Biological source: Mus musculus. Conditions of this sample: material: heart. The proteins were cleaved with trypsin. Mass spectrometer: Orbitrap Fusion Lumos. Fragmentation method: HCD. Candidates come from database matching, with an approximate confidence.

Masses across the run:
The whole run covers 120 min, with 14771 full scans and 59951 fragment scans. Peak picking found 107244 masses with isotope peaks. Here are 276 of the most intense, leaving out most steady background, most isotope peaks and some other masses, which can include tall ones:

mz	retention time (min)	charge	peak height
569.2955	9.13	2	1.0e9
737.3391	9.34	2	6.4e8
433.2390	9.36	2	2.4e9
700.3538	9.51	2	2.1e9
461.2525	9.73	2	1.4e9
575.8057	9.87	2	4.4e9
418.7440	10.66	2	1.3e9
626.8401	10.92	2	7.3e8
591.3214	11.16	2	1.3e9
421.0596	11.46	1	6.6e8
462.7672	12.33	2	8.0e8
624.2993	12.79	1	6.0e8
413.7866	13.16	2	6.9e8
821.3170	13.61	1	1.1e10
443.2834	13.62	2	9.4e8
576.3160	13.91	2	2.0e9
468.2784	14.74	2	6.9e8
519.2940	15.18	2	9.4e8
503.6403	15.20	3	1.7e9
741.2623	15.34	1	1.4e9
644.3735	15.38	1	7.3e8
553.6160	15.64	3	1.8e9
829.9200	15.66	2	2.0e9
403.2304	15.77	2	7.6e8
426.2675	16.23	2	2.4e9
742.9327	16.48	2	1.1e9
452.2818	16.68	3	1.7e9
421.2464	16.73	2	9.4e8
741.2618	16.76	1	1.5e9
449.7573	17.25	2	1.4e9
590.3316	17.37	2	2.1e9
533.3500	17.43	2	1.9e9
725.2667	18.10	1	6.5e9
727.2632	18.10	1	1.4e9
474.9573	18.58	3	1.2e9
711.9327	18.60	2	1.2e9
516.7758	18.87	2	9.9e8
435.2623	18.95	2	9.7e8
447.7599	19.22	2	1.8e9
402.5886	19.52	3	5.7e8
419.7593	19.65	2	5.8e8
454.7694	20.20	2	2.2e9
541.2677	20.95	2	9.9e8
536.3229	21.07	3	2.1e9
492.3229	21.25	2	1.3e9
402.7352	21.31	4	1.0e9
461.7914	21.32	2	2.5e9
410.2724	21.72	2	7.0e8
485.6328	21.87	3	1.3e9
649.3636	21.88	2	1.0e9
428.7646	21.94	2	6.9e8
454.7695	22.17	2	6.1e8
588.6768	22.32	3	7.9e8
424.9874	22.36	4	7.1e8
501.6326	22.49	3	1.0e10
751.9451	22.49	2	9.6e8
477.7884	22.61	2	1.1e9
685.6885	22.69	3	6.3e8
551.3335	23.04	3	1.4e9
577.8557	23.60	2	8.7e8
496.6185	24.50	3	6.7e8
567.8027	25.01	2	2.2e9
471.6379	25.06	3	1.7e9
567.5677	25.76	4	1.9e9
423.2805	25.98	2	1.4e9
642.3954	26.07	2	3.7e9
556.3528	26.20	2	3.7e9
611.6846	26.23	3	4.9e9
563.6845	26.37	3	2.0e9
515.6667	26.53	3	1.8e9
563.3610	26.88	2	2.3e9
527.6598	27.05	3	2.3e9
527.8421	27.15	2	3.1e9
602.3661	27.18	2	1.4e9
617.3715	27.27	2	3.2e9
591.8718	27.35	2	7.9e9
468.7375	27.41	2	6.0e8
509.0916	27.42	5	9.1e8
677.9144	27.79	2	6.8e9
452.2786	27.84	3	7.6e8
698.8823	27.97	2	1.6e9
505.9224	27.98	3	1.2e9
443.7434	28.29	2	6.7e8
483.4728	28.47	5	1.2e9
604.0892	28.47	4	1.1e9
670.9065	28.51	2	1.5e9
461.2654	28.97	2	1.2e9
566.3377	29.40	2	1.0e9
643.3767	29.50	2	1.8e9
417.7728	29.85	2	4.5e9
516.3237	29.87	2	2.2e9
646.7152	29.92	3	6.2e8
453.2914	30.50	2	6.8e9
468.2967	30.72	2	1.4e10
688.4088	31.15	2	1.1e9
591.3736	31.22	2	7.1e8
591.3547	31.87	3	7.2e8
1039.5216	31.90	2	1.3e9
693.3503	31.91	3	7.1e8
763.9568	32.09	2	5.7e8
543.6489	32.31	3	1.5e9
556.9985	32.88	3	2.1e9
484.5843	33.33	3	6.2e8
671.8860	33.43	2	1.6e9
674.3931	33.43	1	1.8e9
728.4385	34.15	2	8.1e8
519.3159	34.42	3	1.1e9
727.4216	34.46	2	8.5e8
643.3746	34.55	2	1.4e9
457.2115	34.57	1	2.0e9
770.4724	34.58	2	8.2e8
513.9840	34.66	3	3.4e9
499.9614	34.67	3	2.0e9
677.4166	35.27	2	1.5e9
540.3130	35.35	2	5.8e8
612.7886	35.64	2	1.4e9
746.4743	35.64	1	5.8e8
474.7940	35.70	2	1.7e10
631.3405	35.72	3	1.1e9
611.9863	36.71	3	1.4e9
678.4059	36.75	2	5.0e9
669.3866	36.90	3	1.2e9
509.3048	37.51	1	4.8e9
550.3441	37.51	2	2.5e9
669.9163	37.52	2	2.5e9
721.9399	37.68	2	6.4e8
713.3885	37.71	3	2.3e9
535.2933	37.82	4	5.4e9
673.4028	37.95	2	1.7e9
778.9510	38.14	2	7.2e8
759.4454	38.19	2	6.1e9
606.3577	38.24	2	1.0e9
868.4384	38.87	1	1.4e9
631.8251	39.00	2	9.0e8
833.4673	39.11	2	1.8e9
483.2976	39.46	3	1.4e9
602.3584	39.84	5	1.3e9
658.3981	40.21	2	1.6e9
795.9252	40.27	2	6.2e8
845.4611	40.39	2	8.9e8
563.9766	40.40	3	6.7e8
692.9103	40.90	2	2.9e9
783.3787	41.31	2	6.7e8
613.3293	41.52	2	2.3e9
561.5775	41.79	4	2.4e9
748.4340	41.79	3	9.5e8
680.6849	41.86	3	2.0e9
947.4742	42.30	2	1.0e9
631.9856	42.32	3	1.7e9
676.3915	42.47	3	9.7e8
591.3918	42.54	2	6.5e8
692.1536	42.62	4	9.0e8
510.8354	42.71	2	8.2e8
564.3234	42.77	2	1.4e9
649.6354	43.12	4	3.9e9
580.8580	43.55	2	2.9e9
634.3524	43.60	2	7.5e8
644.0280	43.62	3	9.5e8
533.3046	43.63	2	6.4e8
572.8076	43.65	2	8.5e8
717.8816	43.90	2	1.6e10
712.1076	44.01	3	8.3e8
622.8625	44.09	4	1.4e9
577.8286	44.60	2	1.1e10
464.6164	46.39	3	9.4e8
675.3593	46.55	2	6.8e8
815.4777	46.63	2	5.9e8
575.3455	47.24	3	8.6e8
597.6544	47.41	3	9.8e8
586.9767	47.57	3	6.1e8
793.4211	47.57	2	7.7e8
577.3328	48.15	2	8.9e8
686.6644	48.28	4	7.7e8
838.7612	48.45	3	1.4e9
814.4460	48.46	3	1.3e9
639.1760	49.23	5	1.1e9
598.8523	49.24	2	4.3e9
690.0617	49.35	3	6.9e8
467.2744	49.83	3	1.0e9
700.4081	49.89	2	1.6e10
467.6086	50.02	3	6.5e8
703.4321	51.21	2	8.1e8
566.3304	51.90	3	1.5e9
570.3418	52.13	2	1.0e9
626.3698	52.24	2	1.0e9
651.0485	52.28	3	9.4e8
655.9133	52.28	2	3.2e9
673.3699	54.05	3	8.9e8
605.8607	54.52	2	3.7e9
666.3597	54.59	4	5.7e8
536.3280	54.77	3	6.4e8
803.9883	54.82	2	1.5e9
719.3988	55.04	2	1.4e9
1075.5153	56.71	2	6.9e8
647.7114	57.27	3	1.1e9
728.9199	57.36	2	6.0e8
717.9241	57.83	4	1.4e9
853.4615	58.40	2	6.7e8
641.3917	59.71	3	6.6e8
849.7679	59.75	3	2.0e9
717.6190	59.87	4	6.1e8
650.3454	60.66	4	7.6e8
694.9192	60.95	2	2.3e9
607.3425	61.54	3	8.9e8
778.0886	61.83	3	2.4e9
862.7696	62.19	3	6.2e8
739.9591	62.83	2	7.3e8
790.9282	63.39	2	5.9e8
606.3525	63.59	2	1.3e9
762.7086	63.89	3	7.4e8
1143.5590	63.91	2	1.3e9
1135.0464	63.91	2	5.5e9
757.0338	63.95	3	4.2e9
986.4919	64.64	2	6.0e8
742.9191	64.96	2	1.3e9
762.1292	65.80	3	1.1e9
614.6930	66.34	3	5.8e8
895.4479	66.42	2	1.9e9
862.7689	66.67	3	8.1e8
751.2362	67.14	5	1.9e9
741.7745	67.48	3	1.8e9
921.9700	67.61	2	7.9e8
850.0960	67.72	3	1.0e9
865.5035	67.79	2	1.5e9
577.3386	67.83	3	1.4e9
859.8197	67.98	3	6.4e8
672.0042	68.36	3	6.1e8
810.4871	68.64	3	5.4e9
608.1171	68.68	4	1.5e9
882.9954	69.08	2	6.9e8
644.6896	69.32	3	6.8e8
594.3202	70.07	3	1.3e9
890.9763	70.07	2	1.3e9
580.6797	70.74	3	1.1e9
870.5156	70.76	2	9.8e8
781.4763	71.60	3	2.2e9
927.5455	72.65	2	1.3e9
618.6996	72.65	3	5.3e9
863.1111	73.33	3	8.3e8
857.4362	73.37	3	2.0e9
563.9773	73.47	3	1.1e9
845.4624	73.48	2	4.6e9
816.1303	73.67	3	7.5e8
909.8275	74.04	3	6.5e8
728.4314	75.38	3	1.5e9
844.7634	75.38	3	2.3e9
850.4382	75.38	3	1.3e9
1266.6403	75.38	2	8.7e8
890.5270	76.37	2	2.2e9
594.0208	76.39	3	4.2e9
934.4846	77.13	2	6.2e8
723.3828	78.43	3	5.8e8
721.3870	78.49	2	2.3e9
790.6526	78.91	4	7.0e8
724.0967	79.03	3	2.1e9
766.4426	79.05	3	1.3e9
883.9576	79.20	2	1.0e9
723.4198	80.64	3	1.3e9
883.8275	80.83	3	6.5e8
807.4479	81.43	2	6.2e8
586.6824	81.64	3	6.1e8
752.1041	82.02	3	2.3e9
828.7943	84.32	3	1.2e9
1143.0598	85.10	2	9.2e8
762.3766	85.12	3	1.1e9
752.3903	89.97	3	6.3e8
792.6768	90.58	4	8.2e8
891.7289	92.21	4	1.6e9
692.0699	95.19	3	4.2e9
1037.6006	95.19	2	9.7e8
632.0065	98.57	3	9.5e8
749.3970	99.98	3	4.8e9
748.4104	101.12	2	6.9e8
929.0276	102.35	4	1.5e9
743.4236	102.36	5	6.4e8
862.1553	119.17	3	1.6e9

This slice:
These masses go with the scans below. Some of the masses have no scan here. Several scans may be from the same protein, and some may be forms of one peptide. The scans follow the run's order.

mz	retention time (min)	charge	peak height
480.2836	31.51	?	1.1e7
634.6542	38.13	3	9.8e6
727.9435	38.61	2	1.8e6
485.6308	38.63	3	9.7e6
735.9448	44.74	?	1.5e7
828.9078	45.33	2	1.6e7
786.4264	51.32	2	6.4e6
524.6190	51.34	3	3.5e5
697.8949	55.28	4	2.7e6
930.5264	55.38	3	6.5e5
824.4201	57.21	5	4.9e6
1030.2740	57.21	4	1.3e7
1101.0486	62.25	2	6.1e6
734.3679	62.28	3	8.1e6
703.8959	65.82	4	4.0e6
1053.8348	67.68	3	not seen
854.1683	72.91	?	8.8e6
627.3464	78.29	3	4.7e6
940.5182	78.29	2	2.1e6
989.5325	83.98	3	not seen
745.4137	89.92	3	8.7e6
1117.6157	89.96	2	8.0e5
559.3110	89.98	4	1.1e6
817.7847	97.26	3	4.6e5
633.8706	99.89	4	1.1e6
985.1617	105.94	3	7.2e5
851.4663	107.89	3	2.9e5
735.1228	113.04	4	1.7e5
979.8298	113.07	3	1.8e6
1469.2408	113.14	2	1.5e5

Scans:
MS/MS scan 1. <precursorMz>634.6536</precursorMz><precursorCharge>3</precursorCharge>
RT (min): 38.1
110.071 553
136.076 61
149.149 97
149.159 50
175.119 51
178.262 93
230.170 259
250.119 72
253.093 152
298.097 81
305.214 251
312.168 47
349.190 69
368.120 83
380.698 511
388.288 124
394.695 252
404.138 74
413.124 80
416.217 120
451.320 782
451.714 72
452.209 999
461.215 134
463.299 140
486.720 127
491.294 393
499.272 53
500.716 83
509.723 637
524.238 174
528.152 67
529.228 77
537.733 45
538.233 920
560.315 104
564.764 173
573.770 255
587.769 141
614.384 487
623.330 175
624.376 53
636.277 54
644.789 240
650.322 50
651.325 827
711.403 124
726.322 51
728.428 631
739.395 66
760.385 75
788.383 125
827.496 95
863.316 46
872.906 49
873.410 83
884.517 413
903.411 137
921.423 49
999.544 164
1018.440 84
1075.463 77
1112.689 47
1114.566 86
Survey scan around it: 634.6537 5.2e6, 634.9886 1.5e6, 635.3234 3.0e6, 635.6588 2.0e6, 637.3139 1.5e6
Proposed sequence: [+304.2071]-WC[+57.0215]HDN[+0.9840]GVNYK[+304.2071]
Confidence in the match: 0.99
Also possible: n/a
From: Fibronectin (Fn1, P11276)
Ions assigned: y1 (451.320), y2 (614.384), y3 (728.428), y4 (827.496), y5 (884.517), y6 (999.544), y7 (1114.566), b1 (491.294), b2 (651.325), b3 (788.383), b3^2 (394.695), b4 (903.411), b4^2 (452.209), b5 (1018.440), b5^2 (509.723), b6 (1075.463), b6^2 (538.233), b7^2 (587.769), b8^2 (644.789), b9^2 (726.322), y3-NH3 (711.403), b5-H2O^2 (500.716), b6-H2O^2 (529.228), b8-NH3^2 (636.277), a1 (463.299), a2 (623.330), a3 (760.385), internal HD (253.093), internal C[+57.0215]H (298.097), internal HDN[+0.9840] (368.120), internal C[+57.0215]HD (413.124), internal C[+57.0215]HDN[+0.9840] (528.152), Imm-H (110.071), Imm-Y (136.076), intact tag (305.214)

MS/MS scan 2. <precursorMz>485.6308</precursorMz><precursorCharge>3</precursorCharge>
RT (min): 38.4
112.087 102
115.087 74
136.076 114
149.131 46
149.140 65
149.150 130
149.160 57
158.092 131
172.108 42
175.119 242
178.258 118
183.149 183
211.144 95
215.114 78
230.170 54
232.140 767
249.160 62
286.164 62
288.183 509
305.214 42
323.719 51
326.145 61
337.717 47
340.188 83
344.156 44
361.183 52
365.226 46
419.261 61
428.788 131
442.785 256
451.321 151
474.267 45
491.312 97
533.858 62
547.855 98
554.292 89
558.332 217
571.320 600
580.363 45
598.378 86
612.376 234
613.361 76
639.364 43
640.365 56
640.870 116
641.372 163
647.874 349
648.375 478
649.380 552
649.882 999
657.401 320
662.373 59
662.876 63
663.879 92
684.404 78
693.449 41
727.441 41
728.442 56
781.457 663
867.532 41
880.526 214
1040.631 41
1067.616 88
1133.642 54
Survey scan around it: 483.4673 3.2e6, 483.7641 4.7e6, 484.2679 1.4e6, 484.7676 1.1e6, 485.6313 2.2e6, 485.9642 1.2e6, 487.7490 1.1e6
Proposed sequence: [+304.2071]-GGRVPLPIEGR
Confidence in the match: 0.99
Also possible: n/a
From: Alpha-sarcoglycan (Sgca, P82350)
Ions assigned: y1 (175.119), y2 (232.140), y3 (361.183), y4 (474.267), y5 (571.320), y5^2 (286.164), y6 (684.404), y7 (781.457), y8 (880.526), b2 (419.261), b3^2 (288.183), b4^2 (337.717), b6^2 (442.785), b7^2 (491.312), b8^2 (547.855), b9^2 (612.376), y1-NH3 (158.092), y2-NH3 (215.114), y3-NH3 (344.156), y5-NH3 (554.292), b3-NH3 (558.332), b4-NH3 (657.401), b6-NH3 (867.532), internal PL-CO (183.149), internal PL (211.144), internal PIE (340.188), Imm-R-NH3 (112.087), intact tag (305.214)

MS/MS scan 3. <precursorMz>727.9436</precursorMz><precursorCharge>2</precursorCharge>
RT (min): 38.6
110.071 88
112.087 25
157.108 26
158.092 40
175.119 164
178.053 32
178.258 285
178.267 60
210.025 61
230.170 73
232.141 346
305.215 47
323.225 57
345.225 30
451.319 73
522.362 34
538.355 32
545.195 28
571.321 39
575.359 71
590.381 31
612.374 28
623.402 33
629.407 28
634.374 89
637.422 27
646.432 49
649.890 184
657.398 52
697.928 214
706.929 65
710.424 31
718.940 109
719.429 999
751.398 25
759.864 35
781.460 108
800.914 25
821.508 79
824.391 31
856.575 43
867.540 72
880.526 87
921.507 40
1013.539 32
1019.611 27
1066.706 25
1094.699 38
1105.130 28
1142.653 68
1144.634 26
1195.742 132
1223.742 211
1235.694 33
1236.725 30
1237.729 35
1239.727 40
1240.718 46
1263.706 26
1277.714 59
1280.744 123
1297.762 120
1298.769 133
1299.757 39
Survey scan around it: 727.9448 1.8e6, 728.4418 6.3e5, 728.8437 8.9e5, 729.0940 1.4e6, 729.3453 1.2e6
The same neutral mass as scan 2, at another charge and at about the same time. The peaks in common include that scan's b9^2, y1, y2, y5, y7 and y8.
Proposed sequence: [+304.2071]-GGRVPLPIEGR
Confidence in the match: 0.99
Also possible: n/a
From: Alpha-sarcoglycan (Sgca, P82350)
Ions assigned: y1 (175.119), y2 (232.141), y5 (571.321), y7 (781.460), y8 (880.526), b3 (575.359), b8 (1094.699), b9 (1223.742), b9^2 (612.374), y1-H2O (157.108), y1-NH3 (158.092), b4-NH3 (657.398), b6-NH3 (867.540), a8 (1066.706), a9 (1195.742), precursor-H2O^2 (718.940), precursor-NH3^2 (719.429), Imm-R-NH3 (112.087), intact tag (305.215)

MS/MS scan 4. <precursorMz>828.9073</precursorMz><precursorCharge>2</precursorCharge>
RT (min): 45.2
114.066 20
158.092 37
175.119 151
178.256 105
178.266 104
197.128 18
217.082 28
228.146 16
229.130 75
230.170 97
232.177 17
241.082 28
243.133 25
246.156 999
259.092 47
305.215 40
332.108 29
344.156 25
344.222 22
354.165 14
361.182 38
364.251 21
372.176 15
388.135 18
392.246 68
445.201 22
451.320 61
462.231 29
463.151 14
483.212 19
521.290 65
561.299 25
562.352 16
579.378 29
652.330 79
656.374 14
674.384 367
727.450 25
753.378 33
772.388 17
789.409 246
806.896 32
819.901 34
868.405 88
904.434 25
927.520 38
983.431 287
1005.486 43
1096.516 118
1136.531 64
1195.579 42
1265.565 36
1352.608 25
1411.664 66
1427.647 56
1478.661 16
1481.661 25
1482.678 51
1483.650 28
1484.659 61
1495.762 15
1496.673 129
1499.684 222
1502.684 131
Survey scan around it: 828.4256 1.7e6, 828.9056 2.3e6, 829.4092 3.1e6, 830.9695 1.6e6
Proposed sequence: [+304.2071]-SEMTDDLVTDAR
Confidence in the match: 0.99
Also possible: n/a
From: FAD-linked sulfhydryl oxidase ALR (Gfer, P56213)
Ions assigned: y1 (175.119), y2 (246.156), y3 (361.182), y4 (462.231), y5 (561.299), y6 (674.384), y7 (789.409), y8 (904.434), y9 (1005.486), y10 (1136.531), y11 (1265.565), b1 (392.246), b2 (521.290), b3 (652.330), b4 (753.378), b5 (868.405), b6 (983.431), b7 (1096.516), b8 (1195.579), b10 (1411.664), y1-NH3 (158.092), y2-H2O (228.146), y2-NH3 (229.130), y3-NH3 (344.156), y4-NH3 (445.201), y6-H2O (656.374), y7-NH3 (772.388), a1 (364.251), precursor-H2O^2 (819.901), internal TD (217.082), internal TDD (332.108), internal MTDD (463.151), intact tag (305.215)

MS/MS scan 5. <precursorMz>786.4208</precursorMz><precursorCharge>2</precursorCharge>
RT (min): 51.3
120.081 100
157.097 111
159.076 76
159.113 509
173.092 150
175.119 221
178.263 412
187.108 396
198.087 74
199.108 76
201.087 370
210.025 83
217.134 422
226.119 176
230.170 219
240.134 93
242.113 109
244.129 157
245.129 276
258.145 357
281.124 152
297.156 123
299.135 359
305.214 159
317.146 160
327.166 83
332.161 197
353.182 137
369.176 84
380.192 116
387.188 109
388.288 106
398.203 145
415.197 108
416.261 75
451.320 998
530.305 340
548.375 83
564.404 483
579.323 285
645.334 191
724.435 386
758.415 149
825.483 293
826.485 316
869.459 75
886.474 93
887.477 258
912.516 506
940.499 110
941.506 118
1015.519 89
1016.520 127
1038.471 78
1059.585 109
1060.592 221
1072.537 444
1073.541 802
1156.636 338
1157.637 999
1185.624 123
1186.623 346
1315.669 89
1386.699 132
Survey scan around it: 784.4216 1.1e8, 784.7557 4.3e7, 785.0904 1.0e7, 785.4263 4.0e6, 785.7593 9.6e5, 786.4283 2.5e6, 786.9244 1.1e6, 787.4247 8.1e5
Proposed sequence: VGSATPFSTC[+57.0215]LK[+304.2071]
Confidence in the match: 0.90
Also possible: n/a
From: Alpha-sarcoglycan (Sgca, P82350)
Ions assigned: y1 (451.320), y2 (564.404), y3 (724.435), y4 (825.483), y5 (912.516), y6 (1059.585), y7 (1156.636), b2 (157.097), b3 (244.129), b3-H2O (226.119), b4-H2O (297.156), b5-H2O (398.203), internal GSAT (317.146), internal PFS (332.161), Imm-F (120.081), intact tag (305.214)

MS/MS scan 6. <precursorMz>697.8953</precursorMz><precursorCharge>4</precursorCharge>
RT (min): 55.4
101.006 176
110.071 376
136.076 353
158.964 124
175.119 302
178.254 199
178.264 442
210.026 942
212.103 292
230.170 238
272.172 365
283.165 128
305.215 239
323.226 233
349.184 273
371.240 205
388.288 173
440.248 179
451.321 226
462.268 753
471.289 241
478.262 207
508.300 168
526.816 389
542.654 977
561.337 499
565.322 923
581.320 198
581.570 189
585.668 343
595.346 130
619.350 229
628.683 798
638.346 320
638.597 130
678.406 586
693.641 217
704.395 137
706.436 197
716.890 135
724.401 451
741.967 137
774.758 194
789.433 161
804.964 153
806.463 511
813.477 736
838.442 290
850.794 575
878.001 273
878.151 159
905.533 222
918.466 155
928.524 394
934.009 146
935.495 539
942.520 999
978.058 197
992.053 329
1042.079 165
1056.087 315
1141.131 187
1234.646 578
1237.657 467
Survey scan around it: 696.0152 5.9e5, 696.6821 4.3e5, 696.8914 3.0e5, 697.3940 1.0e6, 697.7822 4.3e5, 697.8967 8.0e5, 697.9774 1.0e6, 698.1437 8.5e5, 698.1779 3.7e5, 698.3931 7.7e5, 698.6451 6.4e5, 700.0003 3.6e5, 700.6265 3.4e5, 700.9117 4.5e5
Proposed sequence: [+304.2071]-LRPRPYLPNVDEEVQIGHVPR
Confidence in the match: 0.99
Also possible: n/a
From: Fibronectin (Fn1, P11276)
Ions assigned: y1 (175.119), y2 (272.172), y3 (371.240), y4 (508.300), y5 (565.322), y5^2 (283.165), y6 (678.406), y7 (806.463), y8 (905.533), b9^2 (706.436), b9^3 (471.289), b11^2 (813.477), b11^3 (542.654), b12^2 (878.001), b12^3 (585.668), b13^2 (942.520), b13^3 (628.683), b14^2 (992.053), b15^2 (1056.087), b15^3 (704.395), b17^2 (1141.131), y7-NH3 (789.433), b11-NH3^2 (804.964), b13-NH3^2 (934.009), precursor-NH3^4 (693.641), internal PN (212.103), Imm-H (110.071), Imm-Y (136.076), intact tag (305.215)

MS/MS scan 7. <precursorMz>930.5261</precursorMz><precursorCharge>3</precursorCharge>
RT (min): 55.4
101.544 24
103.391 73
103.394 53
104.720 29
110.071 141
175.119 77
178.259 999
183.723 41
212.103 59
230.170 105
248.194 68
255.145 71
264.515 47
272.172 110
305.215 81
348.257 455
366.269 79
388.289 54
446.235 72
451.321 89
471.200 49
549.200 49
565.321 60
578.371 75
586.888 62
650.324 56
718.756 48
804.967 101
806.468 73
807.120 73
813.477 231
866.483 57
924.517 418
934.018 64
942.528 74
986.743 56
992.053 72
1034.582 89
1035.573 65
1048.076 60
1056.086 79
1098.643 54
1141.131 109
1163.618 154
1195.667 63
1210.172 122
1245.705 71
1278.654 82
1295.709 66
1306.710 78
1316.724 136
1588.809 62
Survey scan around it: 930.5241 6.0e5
Proposed sequence: [+304.2071]-LRPRPYLPNVDEEVQIGHVPR selected as M+1
Confidence in the match: 0.99
Also possible: n/a
From: Fibronectin (Fn1, P11276)
Ions assigned: y1 (175.119), y2 (272.172), y5 (565.321), y7 (806.468), y9 (1034.582), y10 (1163.618), y11 (1278.654), y14 (1588.809), b11^2 (813.477), b13^2 (942.528), b14^2 (992.053), b15^2 (1056.086), b17^2 (1141.131), y2-NH3 (255.145), b11-NH3^2 (804.967), precursor-NH3^3 (924.517), Imm-H (110.071), intact tag (305.215)

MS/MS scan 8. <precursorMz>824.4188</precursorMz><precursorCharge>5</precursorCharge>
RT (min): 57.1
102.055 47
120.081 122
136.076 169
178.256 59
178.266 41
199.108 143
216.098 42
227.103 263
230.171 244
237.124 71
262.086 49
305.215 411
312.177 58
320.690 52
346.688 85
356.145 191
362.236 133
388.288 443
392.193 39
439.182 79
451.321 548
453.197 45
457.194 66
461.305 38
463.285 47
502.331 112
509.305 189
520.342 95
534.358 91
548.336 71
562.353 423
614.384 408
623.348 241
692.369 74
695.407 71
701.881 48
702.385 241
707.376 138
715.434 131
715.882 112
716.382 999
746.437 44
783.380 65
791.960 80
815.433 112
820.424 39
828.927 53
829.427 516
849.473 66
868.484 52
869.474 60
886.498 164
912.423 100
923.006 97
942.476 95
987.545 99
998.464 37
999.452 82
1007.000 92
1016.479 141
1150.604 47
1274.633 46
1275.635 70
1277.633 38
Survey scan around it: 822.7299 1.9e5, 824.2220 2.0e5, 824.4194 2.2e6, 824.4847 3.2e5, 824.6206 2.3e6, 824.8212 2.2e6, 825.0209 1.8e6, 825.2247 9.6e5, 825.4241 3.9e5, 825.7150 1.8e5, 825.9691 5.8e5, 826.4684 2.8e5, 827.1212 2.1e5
Proposed sequence: [+304.2071]-GFNC[+57.0215]ESK[+304.2071]PEPEETC[+57.0215]FDK[+304.2071]YTGNTYK[+304.2071]
Confidence in the match: 0.99
Also possible: n/a
From: Fibronectin (Fn1, P11276)
Ions assigned: y1 (451.321), y2 (614.384), y3 (715.434), y5 (886.498), y6 (987.545), y7 (1150.604), y8^2 (791.960), y9^2 (849.473), y10^2 (923.006), b1 (362.236), b2 (509.305), b3 (623.348), b4 (783.380), b5 (912.423), b6 (999.452), b7^2 (716.382), b9^2 (829.427), b11^2 (942.476), b12^2 (1007.000), y5-H2O (868.484), y5-NH3 (869.474), b7-H2O^2 (707.376), b9-H2O^2 (820.424), internal PE-CO (199.108), internal NT (216.098), internal PE (227.103), internal TC[+57.0215] (262.086), internal EPE (356.145), internal PEPE (453.197), internal PEET (457.194), internal SK[+304.2071]-H2O (502.331), internal SK[+304.2071] (520.342), internal DK[+304.2071] (548.336), internal FDK[+304.2071] (695.407), internal ESK[+304.2071]P (746.437), Imm-E (102.055), Imm-F (120.081), Imm-Y (136.076), intact tag (305.215)

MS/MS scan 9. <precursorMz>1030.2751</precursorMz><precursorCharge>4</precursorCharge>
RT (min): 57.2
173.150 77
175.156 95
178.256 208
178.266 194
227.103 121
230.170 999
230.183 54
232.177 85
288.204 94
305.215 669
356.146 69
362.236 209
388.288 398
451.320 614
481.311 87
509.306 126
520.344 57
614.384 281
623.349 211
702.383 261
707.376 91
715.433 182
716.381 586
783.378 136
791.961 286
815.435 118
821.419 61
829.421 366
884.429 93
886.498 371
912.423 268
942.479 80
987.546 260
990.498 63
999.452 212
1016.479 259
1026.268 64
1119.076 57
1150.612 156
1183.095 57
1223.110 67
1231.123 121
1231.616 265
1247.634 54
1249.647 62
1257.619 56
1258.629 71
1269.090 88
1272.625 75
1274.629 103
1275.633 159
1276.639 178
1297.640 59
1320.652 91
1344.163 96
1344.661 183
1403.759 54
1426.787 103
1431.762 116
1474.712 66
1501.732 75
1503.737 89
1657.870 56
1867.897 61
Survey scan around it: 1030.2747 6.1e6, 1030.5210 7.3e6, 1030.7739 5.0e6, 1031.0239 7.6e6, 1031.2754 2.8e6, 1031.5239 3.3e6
The same neutral mass as scan 8, in a different charge state and at about the same time. Recurring here: scan 8's b11^2, y1, y2, y3, y5, y6, y7 and y8^2.
Proposed sequence: [+304.2071]-GFNC[+57.0215]ESK[+304.2071]PEPEETC[+57.0215]FDK[+304.2071]YTGNTYK[+304.2071]
Confidence in the match: 0.99
Also possible: n/a
From: Fibronectin (Fn1, P11276)
Ions assigned: y1 (451.320), y2 (614.384), y3 (715.433), y5 (886.498), y6 (987.546), y7 (1150.612), y8^2 (791.961), y15^2 (1231.123), y17^2 (1344.163), b1 (362.236), b2 (509.306), b3 (623.349), b4 (783.378), b5 (912.423), b6 (999.452), b7 (1431.762), b7^2 (716.381), b11^2 (942.479), b7-H2O^2 (707.376), a2 (481.311), a5 (884.429), a7 (1403.759), internal PE (227.103), internal EPE (356.146), internal SK[+304.2071] (520.344), intact tag (305.215), y15^2+i (1231.616), y17^2+i (1344.661)

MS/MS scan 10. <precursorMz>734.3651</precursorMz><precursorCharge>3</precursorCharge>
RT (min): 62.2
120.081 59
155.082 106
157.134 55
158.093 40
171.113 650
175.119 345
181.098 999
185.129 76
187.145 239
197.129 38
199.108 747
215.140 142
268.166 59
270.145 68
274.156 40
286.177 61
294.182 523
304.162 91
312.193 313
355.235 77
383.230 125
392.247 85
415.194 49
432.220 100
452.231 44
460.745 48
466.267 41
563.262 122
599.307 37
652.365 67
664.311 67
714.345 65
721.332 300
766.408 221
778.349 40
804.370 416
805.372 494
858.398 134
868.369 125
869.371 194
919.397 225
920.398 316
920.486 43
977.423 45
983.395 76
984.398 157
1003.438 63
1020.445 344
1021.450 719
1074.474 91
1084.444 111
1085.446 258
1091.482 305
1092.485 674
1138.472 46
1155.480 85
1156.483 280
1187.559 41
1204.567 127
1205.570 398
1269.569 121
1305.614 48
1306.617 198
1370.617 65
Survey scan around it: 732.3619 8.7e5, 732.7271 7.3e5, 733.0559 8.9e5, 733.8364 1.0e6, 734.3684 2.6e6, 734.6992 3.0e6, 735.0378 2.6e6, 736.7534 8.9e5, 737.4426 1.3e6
Proposed sequence: [+304.2071]-SPYNPGFLYGSPTPEDR
Confidence in the match: 0.90
Also possible: n/a
From: Alpha-sarcoglycan (Sgca, P82350)
Ions assigned: y1 (175.119), y6 (714.345), y8 (858.398), b1 (392.247), b3 (652.365), b4 (766.408), b6 (920.486), y1-NH3 (158.093), Imm-F (120.081)

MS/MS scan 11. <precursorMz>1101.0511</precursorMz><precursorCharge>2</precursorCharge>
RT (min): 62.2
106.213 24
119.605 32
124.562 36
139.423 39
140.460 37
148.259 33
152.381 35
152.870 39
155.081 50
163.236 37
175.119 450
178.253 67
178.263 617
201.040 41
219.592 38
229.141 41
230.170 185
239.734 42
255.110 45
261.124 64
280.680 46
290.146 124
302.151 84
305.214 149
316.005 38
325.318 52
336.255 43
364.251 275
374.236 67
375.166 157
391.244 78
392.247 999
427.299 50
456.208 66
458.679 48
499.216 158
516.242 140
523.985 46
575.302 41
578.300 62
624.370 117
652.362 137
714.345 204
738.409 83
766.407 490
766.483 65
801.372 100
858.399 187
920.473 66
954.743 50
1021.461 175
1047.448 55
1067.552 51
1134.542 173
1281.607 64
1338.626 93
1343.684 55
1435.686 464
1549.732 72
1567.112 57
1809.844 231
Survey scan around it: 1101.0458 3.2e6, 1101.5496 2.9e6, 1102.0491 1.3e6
The same neutral mass as scan 10, at another charge and at about the same time. The peaks in common include scan 10's b1, b3, b4, b6, y1, y6 and y8.
Proposed sequence: [+304.2071]-SPYNPGFLYGSPTPEDR
Confidence in the match: 0.99
Also possible: n/a
From: Alpha-sarcoglycan (Sgca, P82350)
Ions assigned: y1 (175.119), y2 (290.146), y4 (516.242), y6 (714.345), y7 (801.372), y8 (858.399), y9 (1021.461), y10 (1134.542), y11 (1281.607), y12 (1338.626), y13 (1435.686), y14 (1549.732), y16 (1809.844), b1 (392.247), b3 (652.362), b4 (766.407), b6 (920.473), b7 (1067.552), b9 (1343.684), y4-NH3 (499.216), a1 (364.251), a3 (624.370), a4 (738.409), internal PG (155.081), internal PY (261.124), internal PGF (302.151), internal PYN (375.166), internal PGFLY (578.300), intact tag (305.214)

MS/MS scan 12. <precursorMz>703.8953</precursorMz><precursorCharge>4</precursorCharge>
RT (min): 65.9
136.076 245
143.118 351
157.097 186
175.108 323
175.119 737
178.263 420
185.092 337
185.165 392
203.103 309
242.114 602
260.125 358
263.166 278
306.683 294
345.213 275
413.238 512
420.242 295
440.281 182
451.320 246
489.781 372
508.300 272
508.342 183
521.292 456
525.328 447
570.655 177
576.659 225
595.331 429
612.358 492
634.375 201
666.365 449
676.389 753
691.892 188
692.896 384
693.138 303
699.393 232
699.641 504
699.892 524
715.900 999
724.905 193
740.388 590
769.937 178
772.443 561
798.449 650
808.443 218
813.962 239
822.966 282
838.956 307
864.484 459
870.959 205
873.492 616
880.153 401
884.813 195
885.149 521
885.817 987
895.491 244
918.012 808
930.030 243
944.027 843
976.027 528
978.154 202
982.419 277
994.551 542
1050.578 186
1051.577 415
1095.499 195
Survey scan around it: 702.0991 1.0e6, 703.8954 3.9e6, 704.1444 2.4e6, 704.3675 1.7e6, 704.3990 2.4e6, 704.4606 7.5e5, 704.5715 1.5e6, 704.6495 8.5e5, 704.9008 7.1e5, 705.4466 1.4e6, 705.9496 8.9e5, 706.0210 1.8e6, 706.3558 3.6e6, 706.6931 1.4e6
Proposed sequence: [+304.2071]-DTLTSRPAQGVITTLENVSPPRR
Confidence in the match: 0.99
Also possible: n/a
From: Fibronectin (Fn1, P11276)
Ions assigned: y1 (175.119), y4 (525.328), y4^2 (263.166), y5 (612.358), y5^2 (306.683), y7^2 (413.238), y12^2 (691.892), y14^2 (769.937), y17^2 (918.012), y22^3 (798.449), b1 (420.242), b2 (521.292), b3 (634.375), b6^2 (489.781), b10^2 (666.365), b11^2 (715.900), b12^2 (772.443), b13^2 (822.966), b14^2 (873.492), b15^2 (930.030), b16^2 (994.551), b17^2 (1051.577), b22^3 (880.153), y4-NH3 (508.300), y5-NH3 (595.331), y7-NH3 (808.443), y9-NH3 (1050.578), b13-H2O^2 (813.962), b14-H2O^2 (864.484), precursor-H2O^4 (699.393), precursor-NH3^4 (699.641), internal GV (157.097), internal TT-CO (175.108), internal SP (185.092), internal TT (203.103), precursor-NH3^4+i (699.892)

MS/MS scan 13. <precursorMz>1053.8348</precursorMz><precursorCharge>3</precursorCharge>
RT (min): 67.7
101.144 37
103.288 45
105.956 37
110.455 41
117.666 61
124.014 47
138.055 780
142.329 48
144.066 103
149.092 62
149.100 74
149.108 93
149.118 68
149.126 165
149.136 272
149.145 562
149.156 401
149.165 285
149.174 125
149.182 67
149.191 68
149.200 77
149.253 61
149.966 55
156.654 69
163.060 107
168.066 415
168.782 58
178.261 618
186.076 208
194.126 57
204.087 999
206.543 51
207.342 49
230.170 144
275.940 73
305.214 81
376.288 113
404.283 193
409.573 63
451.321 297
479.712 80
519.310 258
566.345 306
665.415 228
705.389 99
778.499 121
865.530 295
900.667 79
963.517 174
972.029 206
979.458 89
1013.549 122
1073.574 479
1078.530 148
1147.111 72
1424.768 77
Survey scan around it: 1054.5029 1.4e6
Proposed sequence: [+304.2071]-VDWC[+57.0215]N[+1216.4229]VSLVDK[+304.2071]
Confidence in the match: 0.90
Also possible: n/a
From: Alpha-sarcoglycan (Sgca, P82350)
Ions assigned: y1 (451.321), y2 (566.345), y3 (665.415), y4 (778.499), y5 (865.530), b1 (404.283), b2 (519.310), b3 (705.389), b5 (979.458), b6 (1078.530), a1 (376.288), HexNAc fragment (138.055), HexNAc fragment (144.066), HexNAc-2H2O (168.066), HexNAc-H2O (186.076), HexNAc (204.087), Y0^2 (972.029), Y1^2 (1073.574), intact tag (305.214)

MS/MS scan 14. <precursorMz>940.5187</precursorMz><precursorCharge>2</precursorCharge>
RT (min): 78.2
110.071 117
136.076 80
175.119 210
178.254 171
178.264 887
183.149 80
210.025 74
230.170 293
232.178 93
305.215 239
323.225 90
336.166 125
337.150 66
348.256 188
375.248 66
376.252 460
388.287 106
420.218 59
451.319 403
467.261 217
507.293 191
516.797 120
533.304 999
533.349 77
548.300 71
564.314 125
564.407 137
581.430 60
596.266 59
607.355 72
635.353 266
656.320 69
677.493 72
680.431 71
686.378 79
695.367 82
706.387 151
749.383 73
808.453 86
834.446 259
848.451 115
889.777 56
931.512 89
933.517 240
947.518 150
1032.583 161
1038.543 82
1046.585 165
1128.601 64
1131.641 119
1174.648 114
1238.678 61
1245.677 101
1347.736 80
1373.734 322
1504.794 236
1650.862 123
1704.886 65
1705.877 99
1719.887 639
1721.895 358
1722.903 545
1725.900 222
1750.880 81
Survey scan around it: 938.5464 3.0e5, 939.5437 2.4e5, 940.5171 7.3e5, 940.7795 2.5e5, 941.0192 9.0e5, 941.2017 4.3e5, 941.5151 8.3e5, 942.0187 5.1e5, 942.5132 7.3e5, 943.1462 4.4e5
Proposed sequence: [+304.2071]-AMGAAQVVVTDLSASR
Confidence in the match: 0.99
Also possible: n/a
From: Sorbitol dehydrogenase (Sord, Q64442)
Ions assigned: y1 (175.119), y4 (420.218), y5 (533.304), y7 (749.383), y8 (848.451), y9 (947.518), y10 (1046.585), y11 (1174.648), y12 (1245.677), y14 (1373.734), y15 (1504.794), b1 (376.252), b2 (507.293), b3 (564.314), b4 (635.353), b5 (706.387), b6 (834.446), b7 (933.517), b8 (1032.583), b9 (1131.641), b11 (1347.736), a1 (348.256), a4 (607.355), precursor-H2O^2 (931.512), intact tag (305.215)

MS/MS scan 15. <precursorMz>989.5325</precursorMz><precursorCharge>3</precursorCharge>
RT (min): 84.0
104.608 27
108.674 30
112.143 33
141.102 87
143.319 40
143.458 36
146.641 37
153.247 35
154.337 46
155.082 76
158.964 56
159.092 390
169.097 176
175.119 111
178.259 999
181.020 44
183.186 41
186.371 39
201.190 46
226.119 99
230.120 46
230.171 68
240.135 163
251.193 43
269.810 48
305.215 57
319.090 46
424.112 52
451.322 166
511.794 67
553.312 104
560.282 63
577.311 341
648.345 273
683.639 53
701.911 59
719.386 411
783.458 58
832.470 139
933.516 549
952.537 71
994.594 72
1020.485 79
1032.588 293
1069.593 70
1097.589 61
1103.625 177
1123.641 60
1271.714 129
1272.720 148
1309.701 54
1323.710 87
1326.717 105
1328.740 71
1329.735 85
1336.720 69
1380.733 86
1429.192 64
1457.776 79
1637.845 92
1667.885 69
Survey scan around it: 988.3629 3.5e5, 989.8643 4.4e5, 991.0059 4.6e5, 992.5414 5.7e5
Proposed sequence: none found

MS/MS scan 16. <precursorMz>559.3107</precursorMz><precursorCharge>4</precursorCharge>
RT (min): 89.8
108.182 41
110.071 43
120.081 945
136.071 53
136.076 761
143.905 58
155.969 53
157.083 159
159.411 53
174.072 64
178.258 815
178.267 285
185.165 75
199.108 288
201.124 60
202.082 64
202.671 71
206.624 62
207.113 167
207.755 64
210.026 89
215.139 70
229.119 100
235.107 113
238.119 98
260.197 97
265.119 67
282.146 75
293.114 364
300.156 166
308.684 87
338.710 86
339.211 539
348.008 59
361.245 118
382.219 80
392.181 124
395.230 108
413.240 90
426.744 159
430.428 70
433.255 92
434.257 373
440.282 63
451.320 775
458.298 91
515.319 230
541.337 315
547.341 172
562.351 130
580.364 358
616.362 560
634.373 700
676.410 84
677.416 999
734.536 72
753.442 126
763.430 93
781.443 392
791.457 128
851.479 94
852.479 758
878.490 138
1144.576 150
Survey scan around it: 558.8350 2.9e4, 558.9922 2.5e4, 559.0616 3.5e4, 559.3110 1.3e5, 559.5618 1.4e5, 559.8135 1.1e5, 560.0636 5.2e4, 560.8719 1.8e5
Proposed sequence: [+304.2071]-EISFAYEVLSNPEK[+304.2071]
Confidence in the match: 0.99
Also possible: n/a
From: DnaJ homolog subfamily A member 2 (Dnaja2, Q9QYJ0)
Ions assigned: y1 (451.320), y2 (580.364), y3 (677.416), y3^2 (339.211), y4 (791.457), y5 (878.490), b1 (434.257), b2 (547.341), b3 (634.373), b4 (781.443), b5 (852.479), b7 (1144.576), y2-H2O (562.351), b3-H2O (616.362), b4-H2O (763.430), a4 (753.442), internal IS (201.124), internal SN (202.082), internal SF-CO (207.113), internal EV (229.119), internal SF (235.107), internal YE-CO (265.119), internal YE (293.114), internal YEV (392.181), Imm-F (120.081), Imm-Y (136.076)

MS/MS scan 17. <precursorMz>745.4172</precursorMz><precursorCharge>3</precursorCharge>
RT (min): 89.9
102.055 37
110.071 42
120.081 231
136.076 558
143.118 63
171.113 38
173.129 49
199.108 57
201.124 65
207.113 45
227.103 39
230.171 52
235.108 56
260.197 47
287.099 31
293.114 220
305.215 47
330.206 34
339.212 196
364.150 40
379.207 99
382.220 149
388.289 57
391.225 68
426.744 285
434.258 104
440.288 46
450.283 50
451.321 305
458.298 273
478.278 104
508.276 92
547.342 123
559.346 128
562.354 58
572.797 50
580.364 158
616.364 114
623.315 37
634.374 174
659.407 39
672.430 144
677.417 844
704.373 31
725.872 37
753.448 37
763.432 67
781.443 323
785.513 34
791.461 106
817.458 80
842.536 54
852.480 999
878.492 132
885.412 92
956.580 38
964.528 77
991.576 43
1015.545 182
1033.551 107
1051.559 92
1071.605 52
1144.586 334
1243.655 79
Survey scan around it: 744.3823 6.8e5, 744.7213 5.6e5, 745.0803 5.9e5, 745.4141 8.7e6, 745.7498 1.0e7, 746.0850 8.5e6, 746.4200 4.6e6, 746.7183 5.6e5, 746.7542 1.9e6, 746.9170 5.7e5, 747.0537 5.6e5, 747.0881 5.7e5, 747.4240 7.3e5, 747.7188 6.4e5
Same neutral mass as scan 16, in a different charge state and at about the same time. The peaks in common include scan 16's b5, b7, y1, y2, y3, y3^2, y4 and y5.
Proposed sequence: [+304.2071]-EISFAYEVLSNPEK[+304.2071]
Confidence in the match: 0.90
Also possible: n/a
From: DnaJ homolog subfamily A member 2 (Dnaja2, Q9QYJ0)
Ions assigned: y1 (451.321), y2 (580.364), y3 (677.417), y3^2 (339.212), y4 (791.461), y5 (878.492), y6 (991.576), b1 (434.258), b2 (547.342), b3 (634.374), b4 (781.443), b5 (852.480), b6 (1015.545), b7 (1144.586), b8 (1243.655), y2-H2O (562.354), y3-H2O (659.407), y3-H2O^2 (330.206), b3-H2O (616.364), b4-H2O (763.432), a4 (753.448), internal IS-CO (173.129), internal PE-CO (199.108), internal IS (201.124), internal SF-CO (207.113), internal PE (227.103), internal SF (235.108), internal YE (293.114), internal AYE (364.150), Imm-E (102.055), Imm-F (120.081), Imm-Y (136.076), intact tag (305.215)

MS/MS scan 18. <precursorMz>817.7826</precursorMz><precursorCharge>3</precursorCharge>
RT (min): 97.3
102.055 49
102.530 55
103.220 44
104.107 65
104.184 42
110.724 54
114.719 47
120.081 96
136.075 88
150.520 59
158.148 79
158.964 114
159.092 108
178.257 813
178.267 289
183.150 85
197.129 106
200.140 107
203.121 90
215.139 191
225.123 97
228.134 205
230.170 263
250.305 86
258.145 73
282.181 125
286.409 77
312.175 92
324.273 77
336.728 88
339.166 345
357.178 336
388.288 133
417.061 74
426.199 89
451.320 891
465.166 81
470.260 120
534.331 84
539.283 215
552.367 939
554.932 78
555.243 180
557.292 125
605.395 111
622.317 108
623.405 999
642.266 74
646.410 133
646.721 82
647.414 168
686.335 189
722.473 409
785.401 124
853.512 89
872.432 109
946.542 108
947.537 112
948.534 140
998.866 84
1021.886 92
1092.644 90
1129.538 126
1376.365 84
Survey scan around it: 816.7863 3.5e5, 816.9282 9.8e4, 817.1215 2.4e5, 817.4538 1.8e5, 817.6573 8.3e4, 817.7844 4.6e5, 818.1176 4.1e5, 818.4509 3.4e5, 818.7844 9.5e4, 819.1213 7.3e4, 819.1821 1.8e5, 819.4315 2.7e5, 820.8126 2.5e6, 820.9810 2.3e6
Proposed sequence: EINLSPDSSSVIVSGLMVATK[+304.2071]
Confidence in the match: 0.90
Also possible: n/a
From: Fibronectin (Fn1, P11276)
Ions assigned: y1 (451.320), y2 (552.367), y3 (623.405), y4 (722.473), y5 (853.512), b3 (357.178), b4 (470.260), b5 (557.292), b11 (1129.538), y3-H2O (605.395), y8-H2O (1092.644), b2-H2O (225.123), b3-H2O (339.166), b5-H2O (539.283), a1 (102.055), a2 (215.139), internal IN-CO (200.140), internal IN (228.134), internal SGL (258.145)

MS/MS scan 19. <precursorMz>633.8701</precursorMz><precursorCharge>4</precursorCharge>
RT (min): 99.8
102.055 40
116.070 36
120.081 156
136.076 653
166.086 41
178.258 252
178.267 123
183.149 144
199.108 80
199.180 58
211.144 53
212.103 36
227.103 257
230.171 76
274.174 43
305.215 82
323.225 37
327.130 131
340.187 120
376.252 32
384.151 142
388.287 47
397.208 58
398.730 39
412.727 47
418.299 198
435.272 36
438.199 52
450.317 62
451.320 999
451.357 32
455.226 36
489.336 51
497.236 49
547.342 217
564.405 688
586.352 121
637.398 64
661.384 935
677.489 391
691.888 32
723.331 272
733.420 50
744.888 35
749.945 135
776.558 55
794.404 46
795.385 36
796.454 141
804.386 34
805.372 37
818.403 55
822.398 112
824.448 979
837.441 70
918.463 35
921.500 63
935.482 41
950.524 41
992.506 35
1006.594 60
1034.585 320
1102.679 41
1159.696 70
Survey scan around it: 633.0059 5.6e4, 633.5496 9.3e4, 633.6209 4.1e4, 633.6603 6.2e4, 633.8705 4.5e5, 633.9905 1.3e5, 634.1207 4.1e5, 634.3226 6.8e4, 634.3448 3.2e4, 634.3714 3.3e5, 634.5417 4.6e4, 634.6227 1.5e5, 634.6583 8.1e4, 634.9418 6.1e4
Proposed sequence: [+304.2071]-LENYPIPELGPNDVLLK[+304.2071]
Confidence in the match: 0.99
Also possible: n/a
From: Sorbitol dehydrogenase (Sord, Q64442)
Ions assigned: y1 (451.320), y2 (564.405), y3 (677.489), y4 (776.558), y7 (1102.679), y8 (1159.696), y11^2 (749.945), b1 (418.299), b2 (547.342), b3 (661.384), b4 (824.448), b5 (921.500), b6 (1034.585), a4 (796.454), a6 (1006.594), internal PI-CO (183.149), internal PE-CO (199.108), internal PI (211.144), internal PN (212.103), internal PE (227.103), internal PND (327.130), internal IPE (340.187), internal GPND (384.151), internal PELG (397.208), Imm-E (102.055), Imm-Y (136.076), intact tag (305.215)

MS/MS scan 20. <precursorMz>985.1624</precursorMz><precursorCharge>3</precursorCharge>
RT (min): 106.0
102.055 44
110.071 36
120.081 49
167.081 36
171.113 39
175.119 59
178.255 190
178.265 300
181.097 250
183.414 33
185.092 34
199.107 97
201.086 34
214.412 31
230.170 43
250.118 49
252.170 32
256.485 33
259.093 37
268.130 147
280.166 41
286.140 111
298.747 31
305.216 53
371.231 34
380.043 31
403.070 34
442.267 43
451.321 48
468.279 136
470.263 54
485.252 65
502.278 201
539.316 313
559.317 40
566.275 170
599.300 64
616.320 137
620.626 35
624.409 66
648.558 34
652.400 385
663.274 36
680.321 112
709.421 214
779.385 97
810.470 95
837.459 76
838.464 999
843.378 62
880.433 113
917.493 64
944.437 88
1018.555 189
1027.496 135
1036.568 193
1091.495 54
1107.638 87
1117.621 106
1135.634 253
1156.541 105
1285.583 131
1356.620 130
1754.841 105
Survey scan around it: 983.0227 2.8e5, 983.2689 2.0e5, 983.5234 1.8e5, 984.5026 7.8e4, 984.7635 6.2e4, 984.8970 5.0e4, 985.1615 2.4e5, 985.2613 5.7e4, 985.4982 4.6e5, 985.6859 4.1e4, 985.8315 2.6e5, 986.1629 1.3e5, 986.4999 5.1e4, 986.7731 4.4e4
Proposed sequence: [+304.2071]-YAIGEPTVPSTLAEEFTYNPFM[+15.9949]R
Confidence in the match: 0.99
Also possible: n/a
From: Hydroxyacylglutathione hydrolase, mitochondrial (Hagh, Q99KB8)
Ions assigned: y1 (175.119), y4 (566.275), y5 (680.321), y6 (843.378), y7 (944.437), y8 (1091.495), b1 (468.279), b2 (539.316), b3 (652.400), b4 (709.421), b5 (838.464), b7 (1036.568), b8 (1135.634), y4-CH4SO (502.278), y5-CH4SO (616.320), y6-CH4SO (779.385), y7-CH4SO (880.433), y8-CH4SO (1027.496), y9-CH4SO (1156.541), y10-CH4SO (1285.583), y11-CH4SO (1356.620), y15-CH4SO (1754.841), b7-H2O (1018.555), b8-H2O (1117.621), a3 (624.409), a5 (810.470), a8 (1107.638), internal PS-H2O (167.081), internal IG (171.113), internal PT-H2O (181.097), internal PS (185.092), internal PT (199.107), internal AE (201.086), internal EE (259.093), internal PST-H2O (268.130), internal PST (286.140), internal PSTLA (470.263), internal PSTLAE (599.300), Imm-E (102.055), Imm-F (120.081), intact tag (305.216)

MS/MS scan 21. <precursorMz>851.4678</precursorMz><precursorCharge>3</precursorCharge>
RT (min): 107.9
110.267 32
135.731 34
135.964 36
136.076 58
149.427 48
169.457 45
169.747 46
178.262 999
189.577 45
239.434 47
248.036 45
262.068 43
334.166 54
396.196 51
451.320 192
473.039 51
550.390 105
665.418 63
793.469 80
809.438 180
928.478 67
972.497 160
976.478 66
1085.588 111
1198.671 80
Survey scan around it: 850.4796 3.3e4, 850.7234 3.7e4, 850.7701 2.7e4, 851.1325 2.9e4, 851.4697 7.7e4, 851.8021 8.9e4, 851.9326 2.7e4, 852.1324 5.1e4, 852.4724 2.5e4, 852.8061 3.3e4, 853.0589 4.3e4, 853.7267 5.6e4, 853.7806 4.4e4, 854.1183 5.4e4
Proposed sequence: [+304.2071]-FIEDYLLPDTTFGADVK[+304.2071]
Confidence in the match: 0.99
Also possible: n/a
From: 2'-5'-oligoadenylate synthase 1A (Oas1a, P11928)
Ions assigned: y1 (451.320), y2 (550.390), y3 (665.418), y5 (793.469), b4 (809.438), b5 (972.497), b6 (1085.588), b7 (1198.671), Imm-Y (136.076)

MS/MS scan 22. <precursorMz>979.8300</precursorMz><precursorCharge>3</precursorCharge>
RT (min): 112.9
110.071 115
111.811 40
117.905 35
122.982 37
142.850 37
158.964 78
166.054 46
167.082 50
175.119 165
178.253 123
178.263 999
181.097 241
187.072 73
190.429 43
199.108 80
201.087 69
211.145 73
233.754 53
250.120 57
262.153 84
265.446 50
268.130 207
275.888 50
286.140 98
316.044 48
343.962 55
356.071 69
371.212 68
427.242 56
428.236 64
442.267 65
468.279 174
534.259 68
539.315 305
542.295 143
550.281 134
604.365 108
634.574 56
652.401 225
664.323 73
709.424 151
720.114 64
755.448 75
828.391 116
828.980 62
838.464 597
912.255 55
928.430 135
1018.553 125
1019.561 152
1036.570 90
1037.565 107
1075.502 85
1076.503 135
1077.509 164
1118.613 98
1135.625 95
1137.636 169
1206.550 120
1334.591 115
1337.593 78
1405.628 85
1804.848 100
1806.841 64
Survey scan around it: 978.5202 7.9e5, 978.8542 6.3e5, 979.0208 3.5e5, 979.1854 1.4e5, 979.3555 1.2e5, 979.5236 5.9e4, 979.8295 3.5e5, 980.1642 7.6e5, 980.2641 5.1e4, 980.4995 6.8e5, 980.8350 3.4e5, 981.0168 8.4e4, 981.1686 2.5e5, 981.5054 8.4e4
Against scan 20, this peptide measures about 16.00 Da lighter. Shared peaks include scan 20's b1, b2, b3, b4, b5, b7, b8 and y1. Shifted by that mass: that scan's y4 to 550.281, y5 to 664.323, y7 to 928.430, y8 to 1075.502.
Proposed sequence: [+304.2071]-YAIGEPTVPSTLAEEFTYNPFMR
Confidence in the match: 0.99
Also possible: n/a
From: Hydroxyacylglutathione hydrolase, mitochondrial (Hagh, Q99KB8)
Ions assigned: y1 (175.119), y4 (550.281), y5 (664.323), y7 (928.430), y8 (1075.502), b1 (468.279), b2 (539.315), b3 (652.401), b4 (709.424), b5 (838.464), b7 (1036.570), b8 (1135.625), b7-H2O (1018.553), internal PST-H2O (268.130), internal PST (286.140), b7-H2O+i (1019.561), b7+i (1037.565)

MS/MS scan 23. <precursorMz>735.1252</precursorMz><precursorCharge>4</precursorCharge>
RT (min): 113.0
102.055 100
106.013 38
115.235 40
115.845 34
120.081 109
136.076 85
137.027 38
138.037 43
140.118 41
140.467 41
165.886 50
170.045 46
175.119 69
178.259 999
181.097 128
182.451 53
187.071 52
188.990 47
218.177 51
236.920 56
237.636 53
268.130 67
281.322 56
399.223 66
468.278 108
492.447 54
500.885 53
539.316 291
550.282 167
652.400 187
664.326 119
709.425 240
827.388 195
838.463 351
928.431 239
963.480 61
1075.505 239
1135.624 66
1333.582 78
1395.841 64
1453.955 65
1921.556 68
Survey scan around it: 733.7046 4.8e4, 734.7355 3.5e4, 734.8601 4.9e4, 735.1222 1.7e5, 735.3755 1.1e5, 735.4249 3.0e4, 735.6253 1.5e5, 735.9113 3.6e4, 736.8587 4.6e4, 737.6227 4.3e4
The same neutral mass as scan 22, in a different charge state and at about the same time. Recurring here: scan 22's b4, b5, b8, y1, y4, y5, y7 and y8.
Proposed sequence: [+304.2071]-YAIGEPTVPSTLAEEFTYNPFMR
Confidence in the match: 0.99
Also possible: n/a
From: Hydroxyacylglutathione hydrolase, mitochondrial (Hagh, Q99KB8)
Ions assigned: y1 (175.119), y4 (550.282), y5 (664.326), y6 (827.388), y7 (928.431), y8 (1075.505), y10 (1333.582), b1 (468.278), b2 (539.316), b3 (652.400), b4 (709.425), b5 (838.463), b8 (1135.624), internal GE (187.071), internal PSTL (399.223), Imm-E (102.055), Imm-F (120.081), Imm-Y (136.076)

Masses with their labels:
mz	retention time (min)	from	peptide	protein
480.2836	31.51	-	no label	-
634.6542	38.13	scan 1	[+304.2071]-WC[+57.0215]HDN[+0.9840]GVNYK[+304.2071]	Fn1
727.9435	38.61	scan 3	[+304.2071]-GGRVPLPIEGR	Sgca
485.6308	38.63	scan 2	[+304.2071]-GGRVPLPIEGR	Sgca
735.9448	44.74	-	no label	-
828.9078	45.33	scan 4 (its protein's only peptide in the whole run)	[+304.2071]-SEMTDDLVTDAR	Gfer (rests on one peptide)
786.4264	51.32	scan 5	VGSATPFSTC[+57.0215]LK[+304.2071]	Sgca
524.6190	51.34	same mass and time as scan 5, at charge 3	VGSATPFSTC[+57.0215]LK[+304.2071]	Sgca
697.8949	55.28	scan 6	[+304.2071]-LRPRPYLPNVDEEVQIGHVPR	Fn1
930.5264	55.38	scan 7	[+304.2071]-LRPRPYLPNVDEEVQIGHVPR selected as M+1	Fn1
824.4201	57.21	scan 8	[+304.2071]-GFNC[+57.0215]ESK[+304.2071]PEPEETC[+57.0215]FDK[+304.2071]YTGNTYK[+304.2071]	Fn1
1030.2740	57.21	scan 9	[+304.2071]-GFNC[+57.0215]ESK[+304.2071]PEPEETC[+57.0215]FDK[+304.2071]YTGNTYK[+304.2071]	Fn1
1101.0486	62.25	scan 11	[+304.2071]-SPYNPGFLYGSPTPEDR	Sgca
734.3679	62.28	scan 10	[+304.2071]-SPYNPGFLYGSPTPEDR	Sgca
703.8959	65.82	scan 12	[+304.2071]-DTLTSRPAQGVITTLENVSPPRR	Fn1
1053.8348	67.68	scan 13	[+304.2071]-VDWC[+57.0215]N[+1216.4229]VSLVDK[+304.2071]	Sgca
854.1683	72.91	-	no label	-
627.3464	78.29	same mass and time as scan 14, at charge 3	[+304.2071]-AMGAAQVVVTDLSASR	Sord
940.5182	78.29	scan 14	[+304.2071]-AMGAAQVVVTDLSASR	Sord
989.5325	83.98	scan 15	no label	-
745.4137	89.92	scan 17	[+304.2071]-EISFAYEVLSNPEK[+304.2071]	Dnaja2
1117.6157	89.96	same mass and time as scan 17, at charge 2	[+304.2071]-EISFAYEVLSNPEK[+304.2071]	Dnaja2
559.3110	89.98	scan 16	[+304.2071]-EISFAYEVLSNPEK[+304.2071]	Dnaja2
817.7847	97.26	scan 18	EINLSPDSSSVIVSGLMVATK[+304.2071]	Fn1
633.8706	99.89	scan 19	[+304.2071]-LENYPIPELGPNDVLLK[+304.2071]	Sord
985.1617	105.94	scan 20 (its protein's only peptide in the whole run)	[+304.2071]-YAIGEPTVPSTLAEEFTYNPFM[+15.9949]R	Hagh (rests on one peptide)
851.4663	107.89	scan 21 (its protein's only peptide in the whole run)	[+304.2071]-FIEDYLLPDTTFGADVK[+304.2071]	Oas1a (rests on one peptide)
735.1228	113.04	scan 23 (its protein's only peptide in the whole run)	[+304.2071]-YAIGEPTVPSTLAEEFTYNPFMR	Hagh (rests on one peptide)
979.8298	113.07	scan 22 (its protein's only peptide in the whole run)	[+304.2071]-YAIGEPTVPSTLAEEFTYNPFMR	Hagh (rests on one peptide)
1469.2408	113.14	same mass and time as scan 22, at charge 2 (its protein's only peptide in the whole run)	[+304.2071]-YAIGEPTVPSTLAEEFTYNPFMR	Hagh (rests on one peptide)

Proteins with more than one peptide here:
- Scans 1, 6, 7, 8, 9, 12 and 18: 5 peptides of Fibronectin (Fn1, P11276). These scans cover residues 85-108, 1857-1877, 1887-1909, 2161-2181 and 2340-2349 of its 2477 residues.
- Scans 2, 3, 5, 10, 11 and 13: 4 peptides of Alpha-sarcoglycan (Sgca, P82350). These scans cover residues 82-98, 182-192, 200-211 and 242-252 of its 387 residues.
- Scans 14 and 19: 2 peptides of Sorbitol dehydrogenase (Sord, Q64442). These scans cover residues 22-38 and 194-209 of its 357 residues.